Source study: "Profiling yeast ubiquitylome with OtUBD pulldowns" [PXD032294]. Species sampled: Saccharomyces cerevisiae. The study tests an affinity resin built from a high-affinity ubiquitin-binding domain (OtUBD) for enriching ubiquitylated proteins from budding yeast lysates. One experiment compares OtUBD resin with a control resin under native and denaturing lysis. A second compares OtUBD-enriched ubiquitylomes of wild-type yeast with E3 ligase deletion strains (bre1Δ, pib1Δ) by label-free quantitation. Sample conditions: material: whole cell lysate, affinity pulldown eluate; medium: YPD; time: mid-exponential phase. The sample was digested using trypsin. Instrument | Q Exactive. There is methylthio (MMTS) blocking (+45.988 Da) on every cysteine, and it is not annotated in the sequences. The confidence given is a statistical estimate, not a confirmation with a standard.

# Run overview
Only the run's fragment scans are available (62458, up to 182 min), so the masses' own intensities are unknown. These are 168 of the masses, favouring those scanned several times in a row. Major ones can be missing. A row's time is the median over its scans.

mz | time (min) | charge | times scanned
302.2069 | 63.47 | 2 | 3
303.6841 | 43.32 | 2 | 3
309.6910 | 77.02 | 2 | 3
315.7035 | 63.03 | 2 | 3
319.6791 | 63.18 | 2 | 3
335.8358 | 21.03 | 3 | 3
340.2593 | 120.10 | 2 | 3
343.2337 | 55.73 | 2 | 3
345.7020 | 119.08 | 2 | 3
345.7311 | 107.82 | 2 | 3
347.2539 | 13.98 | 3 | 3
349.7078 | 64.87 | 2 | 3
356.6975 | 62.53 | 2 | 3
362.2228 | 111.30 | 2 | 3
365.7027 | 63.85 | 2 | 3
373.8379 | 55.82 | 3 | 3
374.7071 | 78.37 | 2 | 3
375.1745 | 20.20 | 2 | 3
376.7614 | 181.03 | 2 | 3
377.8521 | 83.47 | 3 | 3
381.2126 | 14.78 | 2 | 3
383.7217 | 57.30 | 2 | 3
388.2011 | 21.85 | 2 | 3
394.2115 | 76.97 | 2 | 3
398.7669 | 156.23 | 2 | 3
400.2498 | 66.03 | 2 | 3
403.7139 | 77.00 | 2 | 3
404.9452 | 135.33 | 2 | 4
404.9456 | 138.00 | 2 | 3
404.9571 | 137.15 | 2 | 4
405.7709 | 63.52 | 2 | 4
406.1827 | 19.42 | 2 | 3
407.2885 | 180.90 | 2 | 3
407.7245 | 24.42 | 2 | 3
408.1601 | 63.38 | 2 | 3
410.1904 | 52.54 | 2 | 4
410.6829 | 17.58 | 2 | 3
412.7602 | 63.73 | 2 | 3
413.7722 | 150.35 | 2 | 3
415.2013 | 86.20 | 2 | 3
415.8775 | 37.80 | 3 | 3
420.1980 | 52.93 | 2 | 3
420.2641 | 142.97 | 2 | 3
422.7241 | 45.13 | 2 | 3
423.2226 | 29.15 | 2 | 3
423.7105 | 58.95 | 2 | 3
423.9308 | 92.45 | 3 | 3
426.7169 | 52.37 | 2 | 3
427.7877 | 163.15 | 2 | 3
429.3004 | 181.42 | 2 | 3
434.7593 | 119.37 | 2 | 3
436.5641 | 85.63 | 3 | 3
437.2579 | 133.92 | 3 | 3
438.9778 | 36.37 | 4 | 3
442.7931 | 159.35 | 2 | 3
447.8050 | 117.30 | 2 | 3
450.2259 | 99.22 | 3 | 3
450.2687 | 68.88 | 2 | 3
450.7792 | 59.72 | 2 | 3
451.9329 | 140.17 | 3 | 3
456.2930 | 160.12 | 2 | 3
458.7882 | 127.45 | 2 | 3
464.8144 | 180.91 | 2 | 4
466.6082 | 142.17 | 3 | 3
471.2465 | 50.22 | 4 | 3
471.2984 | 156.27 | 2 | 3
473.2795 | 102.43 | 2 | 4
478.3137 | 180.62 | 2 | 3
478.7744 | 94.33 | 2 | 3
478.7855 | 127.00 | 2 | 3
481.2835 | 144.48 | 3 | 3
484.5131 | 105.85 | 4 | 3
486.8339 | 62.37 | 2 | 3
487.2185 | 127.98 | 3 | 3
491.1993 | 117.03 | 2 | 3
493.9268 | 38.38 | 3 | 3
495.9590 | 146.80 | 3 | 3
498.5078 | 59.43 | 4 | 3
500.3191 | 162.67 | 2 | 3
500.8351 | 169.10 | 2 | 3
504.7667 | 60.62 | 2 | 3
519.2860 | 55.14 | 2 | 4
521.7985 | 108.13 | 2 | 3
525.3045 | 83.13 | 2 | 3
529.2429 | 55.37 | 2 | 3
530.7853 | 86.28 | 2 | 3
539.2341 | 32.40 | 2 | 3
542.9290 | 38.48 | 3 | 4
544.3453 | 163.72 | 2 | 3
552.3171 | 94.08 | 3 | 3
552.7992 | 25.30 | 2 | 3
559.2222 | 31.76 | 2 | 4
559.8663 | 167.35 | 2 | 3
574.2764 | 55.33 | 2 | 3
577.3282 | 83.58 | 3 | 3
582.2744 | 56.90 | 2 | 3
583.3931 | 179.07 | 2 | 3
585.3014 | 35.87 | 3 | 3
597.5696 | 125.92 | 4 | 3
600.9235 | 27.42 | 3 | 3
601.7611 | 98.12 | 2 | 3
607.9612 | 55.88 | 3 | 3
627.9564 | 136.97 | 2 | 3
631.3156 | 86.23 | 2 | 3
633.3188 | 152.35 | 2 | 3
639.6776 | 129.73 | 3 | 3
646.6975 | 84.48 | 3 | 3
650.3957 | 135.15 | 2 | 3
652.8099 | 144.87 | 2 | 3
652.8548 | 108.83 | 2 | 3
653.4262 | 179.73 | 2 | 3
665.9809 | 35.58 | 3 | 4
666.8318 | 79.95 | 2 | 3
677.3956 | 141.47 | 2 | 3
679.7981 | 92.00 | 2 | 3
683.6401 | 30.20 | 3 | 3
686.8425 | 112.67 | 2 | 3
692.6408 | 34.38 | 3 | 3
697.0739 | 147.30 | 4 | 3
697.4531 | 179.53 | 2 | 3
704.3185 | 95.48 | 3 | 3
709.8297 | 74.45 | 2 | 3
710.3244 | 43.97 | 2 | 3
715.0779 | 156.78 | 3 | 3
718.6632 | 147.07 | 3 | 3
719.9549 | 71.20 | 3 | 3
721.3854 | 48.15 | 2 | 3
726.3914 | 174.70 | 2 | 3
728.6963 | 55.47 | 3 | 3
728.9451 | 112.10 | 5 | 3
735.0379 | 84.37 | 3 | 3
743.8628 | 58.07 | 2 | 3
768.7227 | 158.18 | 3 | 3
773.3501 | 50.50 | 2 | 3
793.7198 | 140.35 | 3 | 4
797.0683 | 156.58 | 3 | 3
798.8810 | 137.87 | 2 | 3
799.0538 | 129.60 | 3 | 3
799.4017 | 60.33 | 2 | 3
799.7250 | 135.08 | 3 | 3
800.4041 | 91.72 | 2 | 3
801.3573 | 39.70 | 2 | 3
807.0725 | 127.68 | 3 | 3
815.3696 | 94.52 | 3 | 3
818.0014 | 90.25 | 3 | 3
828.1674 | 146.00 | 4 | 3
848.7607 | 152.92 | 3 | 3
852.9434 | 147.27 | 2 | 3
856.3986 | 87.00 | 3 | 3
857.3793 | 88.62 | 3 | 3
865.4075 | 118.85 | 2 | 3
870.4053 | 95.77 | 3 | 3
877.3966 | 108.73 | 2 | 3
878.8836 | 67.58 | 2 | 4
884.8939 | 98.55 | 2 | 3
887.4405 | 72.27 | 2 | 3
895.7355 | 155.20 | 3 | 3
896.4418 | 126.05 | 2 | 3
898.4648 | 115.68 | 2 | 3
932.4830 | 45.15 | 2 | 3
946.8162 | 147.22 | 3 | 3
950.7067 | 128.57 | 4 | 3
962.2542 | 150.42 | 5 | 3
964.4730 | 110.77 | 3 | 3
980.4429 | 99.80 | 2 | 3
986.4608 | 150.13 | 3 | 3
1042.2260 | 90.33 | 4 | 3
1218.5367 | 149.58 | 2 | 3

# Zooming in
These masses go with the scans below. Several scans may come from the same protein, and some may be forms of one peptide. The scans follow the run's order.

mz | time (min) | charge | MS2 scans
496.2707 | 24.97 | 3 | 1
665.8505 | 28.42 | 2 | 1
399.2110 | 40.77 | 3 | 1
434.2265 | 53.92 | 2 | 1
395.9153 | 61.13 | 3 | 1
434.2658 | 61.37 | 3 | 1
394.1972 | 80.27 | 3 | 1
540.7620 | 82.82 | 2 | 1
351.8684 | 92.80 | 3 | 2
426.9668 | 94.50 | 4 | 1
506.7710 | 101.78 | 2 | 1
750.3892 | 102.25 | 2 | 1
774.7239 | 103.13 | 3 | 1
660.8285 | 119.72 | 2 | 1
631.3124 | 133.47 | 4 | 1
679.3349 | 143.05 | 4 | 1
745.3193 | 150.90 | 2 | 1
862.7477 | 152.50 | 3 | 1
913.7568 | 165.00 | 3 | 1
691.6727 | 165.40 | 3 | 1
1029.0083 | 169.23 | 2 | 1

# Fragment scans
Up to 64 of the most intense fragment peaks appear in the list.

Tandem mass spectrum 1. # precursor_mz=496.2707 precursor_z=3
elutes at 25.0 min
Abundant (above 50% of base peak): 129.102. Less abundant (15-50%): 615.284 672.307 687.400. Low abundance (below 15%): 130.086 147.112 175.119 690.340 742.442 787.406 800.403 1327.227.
Call: RSQQDGKPQITTK
Probability: 90%
Assigned peaks: y1-H2O at 129.102 | y1-NH3 at 130.086 | y1 at 147.112 | b5 at 615.284 | b6 at 672.307 | y6 at 687.400 | b7 at 800.403

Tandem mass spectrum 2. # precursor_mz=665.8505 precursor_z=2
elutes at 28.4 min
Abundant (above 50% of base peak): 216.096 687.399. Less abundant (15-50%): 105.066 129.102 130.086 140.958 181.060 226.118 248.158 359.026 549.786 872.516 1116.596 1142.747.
Call: SQQDGKPQITTK
Probability: 90%
Assigned peaks: y1-H2O at 129.102 | y1-NH3 at 130.086 | b2 at 216.096 | int(PQ) at 226.118 | y2 at 248.158 | y10-NH3^2 at 549.786 | y6 at 687.399 | y8 at 872.516

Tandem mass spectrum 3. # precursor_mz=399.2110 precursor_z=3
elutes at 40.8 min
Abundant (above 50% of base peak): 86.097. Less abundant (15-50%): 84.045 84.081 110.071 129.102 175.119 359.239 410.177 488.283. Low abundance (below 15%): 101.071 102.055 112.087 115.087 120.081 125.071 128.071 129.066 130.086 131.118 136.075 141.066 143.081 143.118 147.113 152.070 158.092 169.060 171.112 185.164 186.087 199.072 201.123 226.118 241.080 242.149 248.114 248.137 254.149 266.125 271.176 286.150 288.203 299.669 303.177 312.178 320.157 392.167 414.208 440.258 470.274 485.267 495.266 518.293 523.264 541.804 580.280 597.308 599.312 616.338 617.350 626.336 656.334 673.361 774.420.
Call: HQSGIGQEALR
Probability: 99%
Assigned peaks: imm(E-H2O) at 84.045 | imm(L/I) at 86.097 | imm(Q) at 101.071 | imm(E) at 102.055 | imm(H) at 110.071 | imm(R-NH3) at 112.087 | int(GI-CO) at 143.118 | y1-NH3 at 158.092 | int(GI) at 171.112 | y1 at 175.119 | int(GQ) at 186.087 | b2-H2O at 248.114 | b2 at 266.125 | y2-NH3 at 271.176 | y2 at 288.203 | y5-H2O^2 at 299.669 | y3 at 359.239 | b4-H2O at 392.167 | b4 at 410.177 | y4-H2O at 470.274 | y4 at 488.283 | a5 at 495.266 | b5 at 523.264 | b6 at 580.280 | y5-NH3 at 599.312 | y5 at 616.338 | y6-NH3 at 656.334 | y6 at 673.361

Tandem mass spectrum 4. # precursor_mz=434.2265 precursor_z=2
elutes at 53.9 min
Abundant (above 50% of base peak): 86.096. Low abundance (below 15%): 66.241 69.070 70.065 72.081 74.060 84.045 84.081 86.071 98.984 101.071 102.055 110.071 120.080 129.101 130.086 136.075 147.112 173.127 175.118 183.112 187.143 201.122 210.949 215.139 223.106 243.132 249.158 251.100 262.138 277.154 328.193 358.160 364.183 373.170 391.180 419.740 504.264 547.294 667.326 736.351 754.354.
Call: ISYLEDK
Probability: 99%
Assigned peaks: imm(E-H2O) at 84.045 | imm(K-NH3) at 84.081 | imm(L/I) at 86.096 | imm(E) at 102.055 | y1-H2O at 129.101 | y1-NH3 at 130.086 | imm(Y) at 136.075 | y1 at 147.112 | a2 at 173.127 | b2-H2O at 183.112 | b2 at 201.122 | int(LE-CO) at 215.139 | int(SY-CO) at 223.106 | int(LE) at 243.132 | int(YL-CO) at 249.158 | int(SY) at 251.100 | y2 at 262.138 | int(YL) at 277.154 | int(LED) at 358.160 | b3 at 364.183 | y3-H2O at 373.170 | y3 at 391.180 | y4 at 504.264 | y5 at 667.326 | y6-H2O at 736.351 | y6 at 754.354

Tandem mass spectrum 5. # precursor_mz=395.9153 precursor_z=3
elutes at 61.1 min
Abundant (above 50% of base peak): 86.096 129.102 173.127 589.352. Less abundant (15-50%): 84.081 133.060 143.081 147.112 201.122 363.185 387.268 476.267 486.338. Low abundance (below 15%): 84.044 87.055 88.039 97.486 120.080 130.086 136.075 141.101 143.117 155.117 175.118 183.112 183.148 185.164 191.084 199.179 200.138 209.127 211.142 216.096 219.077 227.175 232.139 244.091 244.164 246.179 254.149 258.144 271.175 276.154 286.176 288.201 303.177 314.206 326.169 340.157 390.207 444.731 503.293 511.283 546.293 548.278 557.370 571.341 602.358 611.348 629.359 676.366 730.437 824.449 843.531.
Call: KTLANTAVVIR
Probability: 99%
Assigned peaks: imm(K-NH3) at 84.081 | imm(L/I) at 86.096 | imm(N) at 87.055 | y1 at 175.118 | y2-NH3 at 271.175 | int(TLA) at 286.176 | y2 at 288.201 | y3 at 387.268 | y4 at 486.338 | b5-NH3 at 511.283 | y5 at 557.370 | b6-H2O at 611.348 | b6 at 629.359

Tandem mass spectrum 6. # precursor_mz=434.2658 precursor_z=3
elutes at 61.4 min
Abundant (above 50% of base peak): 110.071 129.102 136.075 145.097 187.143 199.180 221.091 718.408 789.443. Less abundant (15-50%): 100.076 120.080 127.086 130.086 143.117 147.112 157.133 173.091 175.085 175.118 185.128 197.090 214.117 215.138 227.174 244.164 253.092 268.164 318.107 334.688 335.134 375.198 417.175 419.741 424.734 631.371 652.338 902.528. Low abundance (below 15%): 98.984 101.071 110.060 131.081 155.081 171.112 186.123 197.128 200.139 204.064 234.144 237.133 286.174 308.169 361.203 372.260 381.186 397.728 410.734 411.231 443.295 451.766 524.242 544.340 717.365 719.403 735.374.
Call: ATLILASSTAKPK
Probability: 99%
Assigned peaks: y1-H2O at 129.102 | y1-NH3 at 130.086 | a2 at 145.097 | y1 at 147.112 | b2-H2O at 155.081 | b2 at 173.091 | y2 at 244.164 | b3-H2O at 268.164 | b3 at 286.174 | y3 at 372.260 | y4 at 443.295 | y9^2 at 451.766 | y5 at 544.340 | y6 at 631.371 | y7 at 718.408 | y8 at 789.443 | y9 at 902.528

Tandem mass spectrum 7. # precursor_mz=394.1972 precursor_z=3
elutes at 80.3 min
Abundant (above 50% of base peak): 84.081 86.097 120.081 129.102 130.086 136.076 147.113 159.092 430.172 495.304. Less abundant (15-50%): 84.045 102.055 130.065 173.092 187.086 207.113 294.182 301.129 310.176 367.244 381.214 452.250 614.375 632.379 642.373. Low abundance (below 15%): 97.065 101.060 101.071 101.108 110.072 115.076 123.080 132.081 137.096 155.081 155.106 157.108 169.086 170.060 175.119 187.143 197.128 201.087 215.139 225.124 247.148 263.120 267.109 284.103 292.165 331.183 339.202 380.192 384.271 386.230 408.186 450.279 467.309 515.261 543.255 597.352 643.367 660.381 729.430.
Call: YHEIWAAYK
Probability: 99%
Assigned peaks: imm(E-H2O) at 84.045 | imm(K-NH3) at 84.081 | imm(L/I) at 86.097 | imm(K) at 101.108 | imm(E) at 102.055 | imm(H) at 110.072 | y1-H2O at 129.102 | y1-NH3 at 130.086 | imm(Y) at 136.076 | y1 at 147.113 | imm(W) at 159.092 | y2-H2O at 292.165 | b2 at 301.129 | y2 at 310.176 | int(HEI) at 380.192 | y3 at 381.214 | b3 at 430.172 | y4 at 452.250 | a4 at 515.261 | b4 at 543.255

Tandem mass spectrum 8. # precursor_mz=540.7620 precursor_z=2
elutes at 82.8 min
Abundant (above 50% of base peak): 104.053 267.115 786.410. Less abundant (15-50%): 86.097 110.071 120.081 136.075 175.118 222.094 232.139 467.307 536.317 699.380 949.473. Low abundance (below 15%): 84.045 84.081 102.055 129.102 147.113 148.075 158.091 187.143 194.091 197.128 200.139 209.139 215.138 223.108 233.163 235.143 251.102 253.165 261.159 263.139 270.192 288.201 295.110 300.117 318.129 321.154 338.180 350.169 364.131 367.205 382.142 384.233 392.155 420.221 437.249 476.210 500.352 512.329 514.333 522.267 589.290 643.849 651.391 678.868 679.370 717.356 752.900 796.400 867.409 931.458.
Call: MYSYVVYR
Probability: 99%
Assigned peaks: imm(M) at 104.053 | imm(Y) at 136.075 | y1-NH3 at 158.091 | y1 at 175.118 | int(YS-CO) at 223.108 | int(YV-CO) at 235.143 | int(YS) at 251.102 | int(YV) at 263.139 | a2 at 267.115 | b2 at 295.110 | y2-NH3 at 321.154 | y2 at 338.180 | int(SYV) at 350.169 | b3-H2O at 364.131 | b3 at 382.142 | y3-NH3 at 420.221 | y3 at 437.249 | y4 at 536.317 | y5 at 699.380 | y6 at 786.410 | y7-H2O at 931.458 | y7 at 949.473

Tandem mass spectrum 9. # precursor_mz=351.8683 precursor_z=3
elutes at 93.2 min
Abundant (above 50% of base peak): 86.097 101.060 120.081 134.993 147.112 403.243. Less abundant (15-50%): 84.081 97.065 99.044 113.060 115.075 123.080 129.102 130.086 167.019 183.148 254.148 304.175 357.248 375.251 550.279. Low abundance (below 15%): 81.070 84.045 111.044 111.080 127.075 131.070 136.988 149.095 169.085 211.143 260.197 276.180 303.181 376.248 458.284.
Call: RFVM[Oxidation]FPIK
Probability: 99%
Assigned peaks: imm(K-NH3) at 84.081 | imm(L/I) at 86.097 | imm(F) at 120.081 | y1-H2O at 129.102 | y1-NH3 at 130.086 | y1 at 147.112 | int(PI-CO) at 183.148 | int(PI) at 211.143 | y2 at 260.197 | a2 at 276.180 | b2 at 304.175 | y3 at 357.248 | a3 at 375.251 | b3 at 403.243 | b4 at 550.279

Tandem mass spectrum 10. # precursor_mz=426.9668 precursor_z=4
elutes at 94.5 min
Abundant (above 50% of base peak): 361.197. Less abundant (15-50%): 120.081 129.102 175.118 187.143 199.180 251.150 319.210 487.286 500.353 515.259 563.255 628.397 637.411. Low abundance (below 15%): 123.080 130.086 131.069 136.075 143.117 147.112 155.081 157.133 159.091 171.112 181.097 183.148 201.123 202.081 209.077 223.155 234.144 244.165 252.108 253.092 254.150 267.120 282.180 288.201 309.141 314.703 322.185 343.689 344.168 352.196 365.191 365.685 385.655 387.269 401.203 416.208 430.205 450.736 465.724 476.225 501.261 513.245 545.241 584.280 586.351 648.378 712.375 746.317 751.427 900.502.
Call: VALHNIHDEISDWR
Probability: 99%
Assigned peaks: a2 at 143.117 | imm(W) at 159.091 | b2 at 171.112 | y1 at 175.118 | int(ALH) at 322.185 | y2-NH3 at 344.168 | y2 at 361.197 | int(LHN) at 365.191 | b8^2 at 450.736 | y3 at 476.225 | b9^2 at 515.259 | y4-H2O at 545.241 | y4 at 563.255 | b6 at 648.378

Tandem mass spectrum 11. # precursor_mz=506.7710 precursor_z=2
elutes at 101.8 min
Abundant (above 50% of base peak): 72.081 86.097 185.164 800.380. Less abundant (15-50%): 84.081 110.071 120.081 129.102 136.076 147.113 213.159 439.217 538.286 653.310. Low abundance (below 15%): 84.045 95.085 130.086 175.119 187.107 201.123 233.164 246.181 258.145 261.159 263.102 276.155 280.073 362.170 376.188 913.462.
Call: VLFDVYEK
Probability: 99%
Assigned peaks: imm(V) at 72.081 | imm(E-H2O) at 84.045 | imm(K-NH3) at 84.081 | imm(L/I) at 86.097 | imm(F) at 120.081 | y1-H2O at 129.102 | y1-NH3 at 130.086 | imm(Y) at 136.076 | y1 at 147.113 | a2 at 185.164 | b2 at 213.159 | int(LF-CO) at 233.164 | y2-H2O at 258.145 | int(LF) at 261.159 | int(FD) at 263.102 | y2 at 276.155 | int(FDV) at 362.170 | int(LFD) at 376.188 | y3 at 439.217 | y4 at 538.286 | y5 at 653.310 | y6 at 800.380 | y7 at 913.462

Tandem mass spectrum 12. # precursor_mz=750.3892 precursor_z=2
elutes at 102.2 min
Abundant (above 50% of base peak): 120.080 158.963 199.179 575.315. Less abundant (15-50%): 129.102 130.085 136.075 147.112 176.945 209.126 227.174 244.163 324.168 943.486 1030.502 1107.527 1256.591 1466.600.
Call: LLENSGPDVPFSPK
Probability: 90%
Assigned peaks: imm(F) at 120.080 | y1-H2O at 129.102 | y1-NH3 at 130.085 | y1 at 147.112 | a2 at 199.179 | b2 at 227.174 | y2 at 244.163 | y5 at 575.315 | y9 at 943.486 | y10 at 1030.502 | b12 at 1256.591

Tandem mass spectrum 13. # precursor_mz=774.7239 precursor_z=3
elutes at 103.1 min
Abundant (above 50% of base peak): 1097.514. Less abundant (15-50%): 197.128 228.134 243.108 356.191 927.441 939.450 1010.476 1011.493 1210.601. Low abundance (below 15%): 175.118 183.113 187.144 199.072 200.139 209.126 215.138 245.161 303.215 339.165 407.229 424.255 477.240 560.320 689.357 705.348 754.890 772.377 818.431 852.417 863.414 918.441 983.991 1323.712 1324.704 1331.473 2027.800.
Call: LNQLESENALLSASYEQERK
Probability: 99%
Assigned peaks: a2 at 200.139 | b2 at 228.134 | int(NQ) at 243.108 | y2 at 303.215 | b3-NH3 at 339.165 | b3 at 356.191 | y4 at 560.320 | y5 at 689.357 | y13^2 at 754.890 | y6 at 852.417 | y16-H2O^2 at 918.441 | y16^2 at 927.441 | y7 at 939.450 | y17^2 at 983.991 | y8 at 1010.476 | y9 at 1097.514 | y10 at 1210.601 | y11 at 1323.712 | y11 13C at 1324.704

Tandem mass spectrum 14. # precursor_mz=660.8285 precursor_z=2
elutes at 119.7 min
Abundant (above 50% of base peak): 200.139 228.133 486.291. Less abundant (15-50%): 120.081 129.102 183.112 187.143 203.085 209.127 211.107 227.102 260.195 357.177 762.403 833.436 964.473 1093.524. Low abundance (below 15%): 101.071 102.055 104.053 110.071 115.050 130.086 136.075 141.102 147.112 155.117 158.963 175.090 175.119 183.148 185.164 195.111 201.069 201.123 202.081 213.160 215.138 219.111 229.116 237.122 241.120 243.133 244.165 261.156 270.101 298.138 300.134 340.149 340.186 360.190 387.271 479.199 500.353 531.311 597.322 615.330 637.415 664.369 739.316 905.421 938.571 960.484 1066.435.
Call: NLEMAFEPEIK
Probability: 99%
Assigned peaks: imm(E) at 102.055 | imm(M) at 104.053 | imm(F) at 120.081 | y1-H2O at 129.102 | y1-NH3 at 130.086 | y1 at 147.112 | int(MA-CO) at 175.090 | a2 at 200.139 | int(MA) at 203.085 | b2-NH3 at 211.107 | int(LE-CO) at 215.138 | int(AF) at 219.111 | int(EP) at 227.102 | b2 at 228.133 | int(LE) at 243.133 | y2 at 260.195 | b3-NH3 at 340.149 | int(PEI) at 340.186 | b3 at 357.177 | y4 at 486.291 | y5-H2O at 597.322 | y5 at 615.330 | y6 at 762.403 | y7 at 833.436 | y8 at 964.473 | y9 at 1093.524

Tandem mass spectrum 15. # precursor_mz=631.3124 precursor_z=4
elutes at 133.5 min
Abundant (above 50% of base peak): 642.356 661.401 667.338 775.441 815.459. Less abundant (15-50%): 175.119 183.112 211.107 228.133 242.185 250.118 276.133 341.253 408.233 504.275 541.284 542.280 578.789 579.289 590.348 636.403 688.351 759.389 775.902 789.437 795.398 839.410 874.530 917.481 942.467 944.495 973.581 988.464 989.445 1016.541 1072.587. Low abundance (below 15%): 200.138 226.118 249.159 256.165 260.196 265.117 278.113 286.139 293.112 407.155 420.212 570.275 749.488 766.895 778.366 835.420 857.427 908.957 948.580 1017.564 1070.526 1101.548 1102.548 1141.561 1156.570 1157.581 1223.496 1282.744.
Call: INYEWFHCTPIKEPQSGSVIK
Probability: 99%
Assigned peaks: a2 at 200.138 | b2-NH3 at 211.107 | b2 at 228.133 | y2-H2O at 242.185 | y2 at 260.196 | y3-H2O at 341.253 | int(NYE) at 407.155 | y8^2 at 408.233 | y6 at 590.348 | y14^2 at 766.895 | y8 at 815.459 | y15^2 at 835.420 | y16^2 at 908.957 | y9 at 944.495 | y10 at 1072.587 | y12 at 1282.744

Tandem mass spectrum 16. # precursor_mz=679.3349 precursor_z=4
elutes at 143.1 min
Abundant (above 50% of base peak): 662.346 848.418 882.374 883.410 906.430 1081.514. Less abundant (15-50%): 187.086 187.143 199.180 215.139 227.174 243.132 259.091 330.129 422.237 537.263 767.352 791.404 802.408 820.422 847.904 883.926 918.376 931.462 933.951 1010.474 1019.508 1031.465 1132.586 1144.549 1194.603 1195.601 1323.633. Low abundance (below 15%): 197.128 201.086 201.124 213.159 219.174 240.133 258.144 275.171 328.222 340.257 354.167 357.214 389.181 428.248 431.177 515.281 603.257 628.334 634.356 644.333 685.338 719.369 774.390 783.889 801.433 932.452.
Call: KVEASFWTAEEIELAKDTEDFQK
Probability: 99%
Assigned peaks: int(EA) at 201.086 | int(EI-CO) at 215.139 | int(EI) at 243.132 | b5^2 at 258.144 | int(EE) at 259.091 | y2 at 275.171 | int(AEE) at 330.129 | b3 at 357.214 | y3 at 422.237 | b4 at 428.248 | int(TAEE) at 431.177 | b5 at 515.281 | y4 at 537.263 | a6 at 634.356 | b6-H2O at 644.333 | b6 at 662.346 | y6 at 767.352 | y13-H2O^2 at 774.390 | y14^2 at 847.904 | b7 at 848.418 | y7 at 882.374 | b8-H2O at 931.462 | b8-NH3 at 932.452 | y16^2 at 933.951 | y8 at 1010.474 | y9 at 1081.514 | y10 at 1194.603 | y10 13C at 1195.601 | y11 at 1323.633

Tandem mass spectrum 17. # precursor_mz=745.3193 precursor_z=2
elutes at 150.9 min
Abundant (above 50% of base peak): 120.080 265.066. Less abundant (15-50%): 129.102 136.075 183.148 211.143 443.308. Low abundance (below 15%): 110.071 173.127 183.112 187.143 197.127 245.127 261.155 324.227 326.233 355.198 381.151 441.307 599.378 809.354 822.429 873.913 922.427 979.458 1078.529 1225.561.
Call: GEGHWEILGVM[Oxidation]PC
Probability: 99%
Assigned peaks: imm(H) at 110.071 | y2 at 265.066 | b4 at 381.151 | b7 at 809.354 | b9 at 979.458 | b10 at 1078.529 | b11 at 1225.561

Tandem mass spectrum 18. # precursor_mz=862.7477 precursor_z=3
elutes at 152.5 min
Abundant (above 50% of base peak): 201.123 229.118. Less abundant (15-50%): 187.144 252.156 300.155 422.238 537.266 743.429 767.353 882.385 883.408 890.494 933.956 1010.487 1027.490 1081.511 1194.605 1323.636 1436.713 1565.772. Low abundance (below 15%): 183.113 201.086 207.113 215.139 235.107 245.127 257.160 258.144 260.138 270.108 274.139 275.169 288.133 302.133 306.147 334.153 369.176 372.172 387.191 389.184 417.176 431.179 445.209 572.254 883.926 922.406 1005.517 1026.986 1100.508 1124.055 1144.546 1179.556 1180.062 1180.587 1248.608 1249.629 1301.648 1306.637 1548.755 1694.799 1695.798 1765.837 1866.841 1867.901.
Against scan 16, the neutral mass is about 128.09 Da lighter. Shared peaks include scan 16's y4, y6, y7, y8, y9, y10, y11 and y16^2. Moved by the same mass: that scan's b3 to 229.118 (b2 here), b4 to 300.155 (b3 here), b5 to 387.191 (b4 here).
Call: VEASFWTAEEIELAKDTEDFQK
Probability: 99%
Assigned peaks: int(EA) at 201.086 | a2 at 201.123 | int(SF-CO) at 207.113 | b2 at 229.118 | int(SF) at 235.107 | y2-H2O at 257.160 | y2-NH3 at 258.144 | int(WT-CO) at 260.138 | y2 at 275.169 | int(WT) at 288.133 | b3 at 300.155 | int(TAE) at 302.133 | int(FW) at 334.153 | b4-H2O at 369.176 | int(EEI) at 372.172 | b4 at 387.191 | y3 at 422.238 | int(TAEE) at 431.179 | y4 at 537.266 | y6 at 767.353 | y7 at 882.385 | y16^2 at 933.956 | y8 at 1010.487 | y17^2 at 1026.986 | y17^2 13C at 1027.490 | y9 at 1081.511 | y18^2 at 1100.508 | y20^2 at 1179.556 | y10 at 1194.605 | y11-NH3 at 1306.637 | y11 at 1323.636 | y12 at 1436.713 | y13-NH3 at 1548.755 | y13 at 1565.772 | y14 at 1694.799 | y14 13C at 1695.798 | y15 at 1765.837

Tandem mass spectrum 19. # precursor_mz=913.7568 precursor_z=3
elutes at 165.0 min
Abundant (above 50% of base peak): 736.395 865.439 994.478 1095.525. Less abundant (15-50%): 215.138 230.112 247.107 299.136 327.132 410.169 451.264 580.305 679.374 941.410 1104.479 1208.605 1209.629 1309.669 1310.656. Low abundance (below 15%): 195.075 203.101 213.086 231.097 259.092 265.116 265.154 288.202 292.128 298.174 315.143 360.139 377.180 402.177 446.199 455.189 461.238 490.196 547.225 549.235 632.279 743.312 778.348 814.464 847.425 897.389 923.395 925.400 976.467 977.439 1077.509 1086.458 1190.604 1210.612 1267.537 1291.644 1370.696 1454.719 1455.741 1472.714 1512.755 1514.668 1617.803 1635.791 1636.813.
Call: TQFSWQYYYYTLTEEGVEYLR
Probability: 99%
Assigned peaks: int(TE-CO) at 203.101 | b2-NH3 at 213.086 | int(TL) at 215.138 | b2 at 230.112 | int(TE) at 231.097 | int(YT-H2O) at 247.107 | int(EE) at 259.092 | int(YT) at 265.116 | y2 at 288.202 | int(QY) at 292.128 | int(YY-CO) at 299.136 | int(WQ) at 315.143 | int(YY) at 327.132 | int(TEE) at 360.139 | b3 at 377.180 | int(SWQ) at 402.177 | b4-H2O at 446.199 | y3 at 451.264 | int(QYY) at 455.189 | int(YYY) at 490.196 | y4 at 580.305 | b5-H2O at 632.279 | y5 at 679.374 | y6 at 736.395 | b6 at 778.348 | y7-H2O at 847.425 | y7 at 865.439 | b7-H2O at 923.395 | b7 at 941.410 | y8-H2O at 976.467 | y8 at 994.478 | y9-H2O at 1077.509 | b8-H2O at 1086.458 | y9 at 1095.525 | b8 at 1104.479 | y10-H2O at 1190.604 | y10 at 1208.605 | b9 at 1267.537 | y11-H2O at 1291.644 | y12-H2O at 1454.719 | y12 at 1472.714 | y13 at 1635.791

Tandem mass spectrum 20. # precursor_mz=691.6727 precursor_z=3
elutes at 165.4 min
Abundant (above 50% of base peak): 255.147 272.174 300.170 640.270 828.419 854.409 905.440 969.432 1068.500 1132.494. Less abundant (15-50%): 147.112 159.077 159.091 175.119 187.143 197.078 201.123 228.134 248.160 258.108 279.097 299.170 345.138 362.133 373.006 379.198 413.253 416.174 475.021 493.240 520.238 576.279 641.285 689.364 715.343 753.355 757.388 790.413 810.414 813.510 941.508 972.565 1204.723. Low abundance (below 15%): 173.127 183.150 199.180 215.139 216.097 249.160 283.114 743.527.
Call: WLISQEAIYDTIM[Oxidation]NMTK
Probability: 98%
Assigned peaks: y1 at 147.112 | imm(W) at 159.091 | int(IS-CO) at 173.127 | int(TI-CO) at 187.143 | int(IS) at 201.123 | int(TI) at 215.139 | int(SQ) at 216.097 | y2 at 248.160 | int(QE) at 258.108 | a2 at 272.174 | int(YD) at 279.097 | b2 at 300.170 | int(SQE) at 345.138 | y3 at 379.198 | b3 at 413.253 | int(SQEA) at 416.174 | y4 at 493.240 | y5-CH4SO at 576.279 | y5 at 640.270 | y6-CH4SO at 689.364 | y6 at 753.355 | b6 at 757.388 | y7-CH4SO at 790.413 | b7-H2O at 810.414 | b7 at 828.419 | y7 at 854.409 | y8-CH4SO at 905.440 | b8 at 941.508 | y8 at 969.432 | y9-CH4SO at 1068.500 | y9 at 1132.494

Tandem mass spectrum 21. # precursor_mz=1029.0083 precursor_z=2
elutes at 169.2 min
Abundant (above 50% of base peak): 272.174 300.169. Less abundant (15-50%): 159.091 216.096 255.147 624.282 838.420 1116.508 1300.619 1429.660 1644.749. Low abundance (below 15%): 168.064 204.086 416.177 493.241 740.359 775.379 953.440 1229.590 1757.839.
Against scan 20, this peptide measures about 15.99 Da lighter. The peaks in common include that scan's b2 and y4. Shifted by that mass: that scan's y5 to 624.282, y7 to 838.420, y8 to 953.440, y9 to 1116.508.
Call: WLISQEAIYDTIMNMTK
Probability: 99%
Assigned peaks: imm(W) at 159.091 | int(SQ) at 216.096 | a2 at 272.174 | b2 at 300.169 | int(SQEA) at 416.177 | y4 at 493.241 | y5 at 624.282 | b6-NH3 at 740.359 | y7 at 838.420 | y8 at 953.440 | y9 at 1116.508 | y10 at 1229.590 | y11 at 1300.619 | y12 at 1429.660 | y14 at 1644.749 | y15 at 1757.839

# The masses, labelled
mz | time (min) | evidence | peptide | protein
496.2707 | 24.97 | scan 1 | RSQQDGKPQITTK | RAX1
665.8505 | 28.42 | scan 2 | SQQDGKPQITTK | RAX1
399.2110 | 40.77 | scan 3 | HQSGIGQEALR | RAX1
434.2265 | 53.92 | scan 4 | ISYLEDK | COY1
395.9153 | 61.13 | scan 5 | KTLANTAVVIR | PMA1
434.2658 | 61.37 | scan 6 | ATLILASSTAKPK | SWP1
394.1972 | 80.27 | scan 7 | YHEIWAAYK | RNR4
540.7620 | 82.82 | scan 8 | MYSYVVYR | PMA1 (or a close relative)
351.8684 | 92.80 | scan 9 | RFVM[Oxidation]FPIK | RNR4
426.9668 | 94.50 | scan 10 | VALHNIHDEISDWR | RAX1
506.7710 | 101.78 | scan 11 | VLFDVYEK | COY1
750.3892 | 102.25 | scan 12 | LLENSGPDVPFSPK | RAX1
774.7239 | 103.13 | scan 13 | LNQLESENALLSASYEQERK | COY1
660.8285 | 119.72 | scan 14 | NLEMAFEPEIK | SWP1
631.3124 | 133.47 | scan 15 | INYEWFHCTPIKEPQSGSVIK | LIP1
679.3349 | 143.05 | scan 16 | KVEASFWTAEEIELAKDTEDFQK | RNR4
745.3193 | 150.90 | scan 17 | GEGHWEILGVM[Oxidation]PC | PMA1 (or a close relative)
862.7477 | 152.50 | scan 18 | VEASFWTAEEIELAKDTEDFQK | RNR4
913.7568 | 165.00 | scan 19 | TQFSWQYYYYTLTEEGVEYLR | RPS10A (or a close relative)
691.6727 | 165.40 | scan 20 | WLISQEAIYDTIM[Oxidation]NMTK | ATP6
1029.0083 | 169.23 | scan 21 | WLISQEAIYDTIMNMTK | ATP6

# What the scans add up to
- Scans 1, 2, 3, 10 and 12: 5 peptides of Bud site selection protein RAX1 (RAX1, Q08760). These scans cover residues 118-131, 141-151, 166-178 and 251-264 of its 435 residues.
- Scans 4, 11 and 13: 3 peptides of Protein CASP (COY1, P34237). These scans cover residues 89-96, 127-133 and 283-302 of its 679 residues.
- Scans 5, 8 and 17: 3 peptides of Plasma membrane ATPase 1 (PMA1, P05030). These scans cover residues 174-184, 520-532 and 688-695 of its 918 residues. 2 of the peptides could also come from a close relative.
- Scans 6 and 14: 2 peptides of Dolichyl-diphosphooligosaccharide--protein glycosyltransferase subunit SWP1 (SWP1, Q02795). These scans cover residues 91-101 and 135-147 of its 286 residues.
- Scans 7, 9, 16 and 18: 4 peptides of Ribonucleoside-diphosphate reductase small chain 2 (RNR4, P49723). These scans cover residues 34-73 of its 345 residues.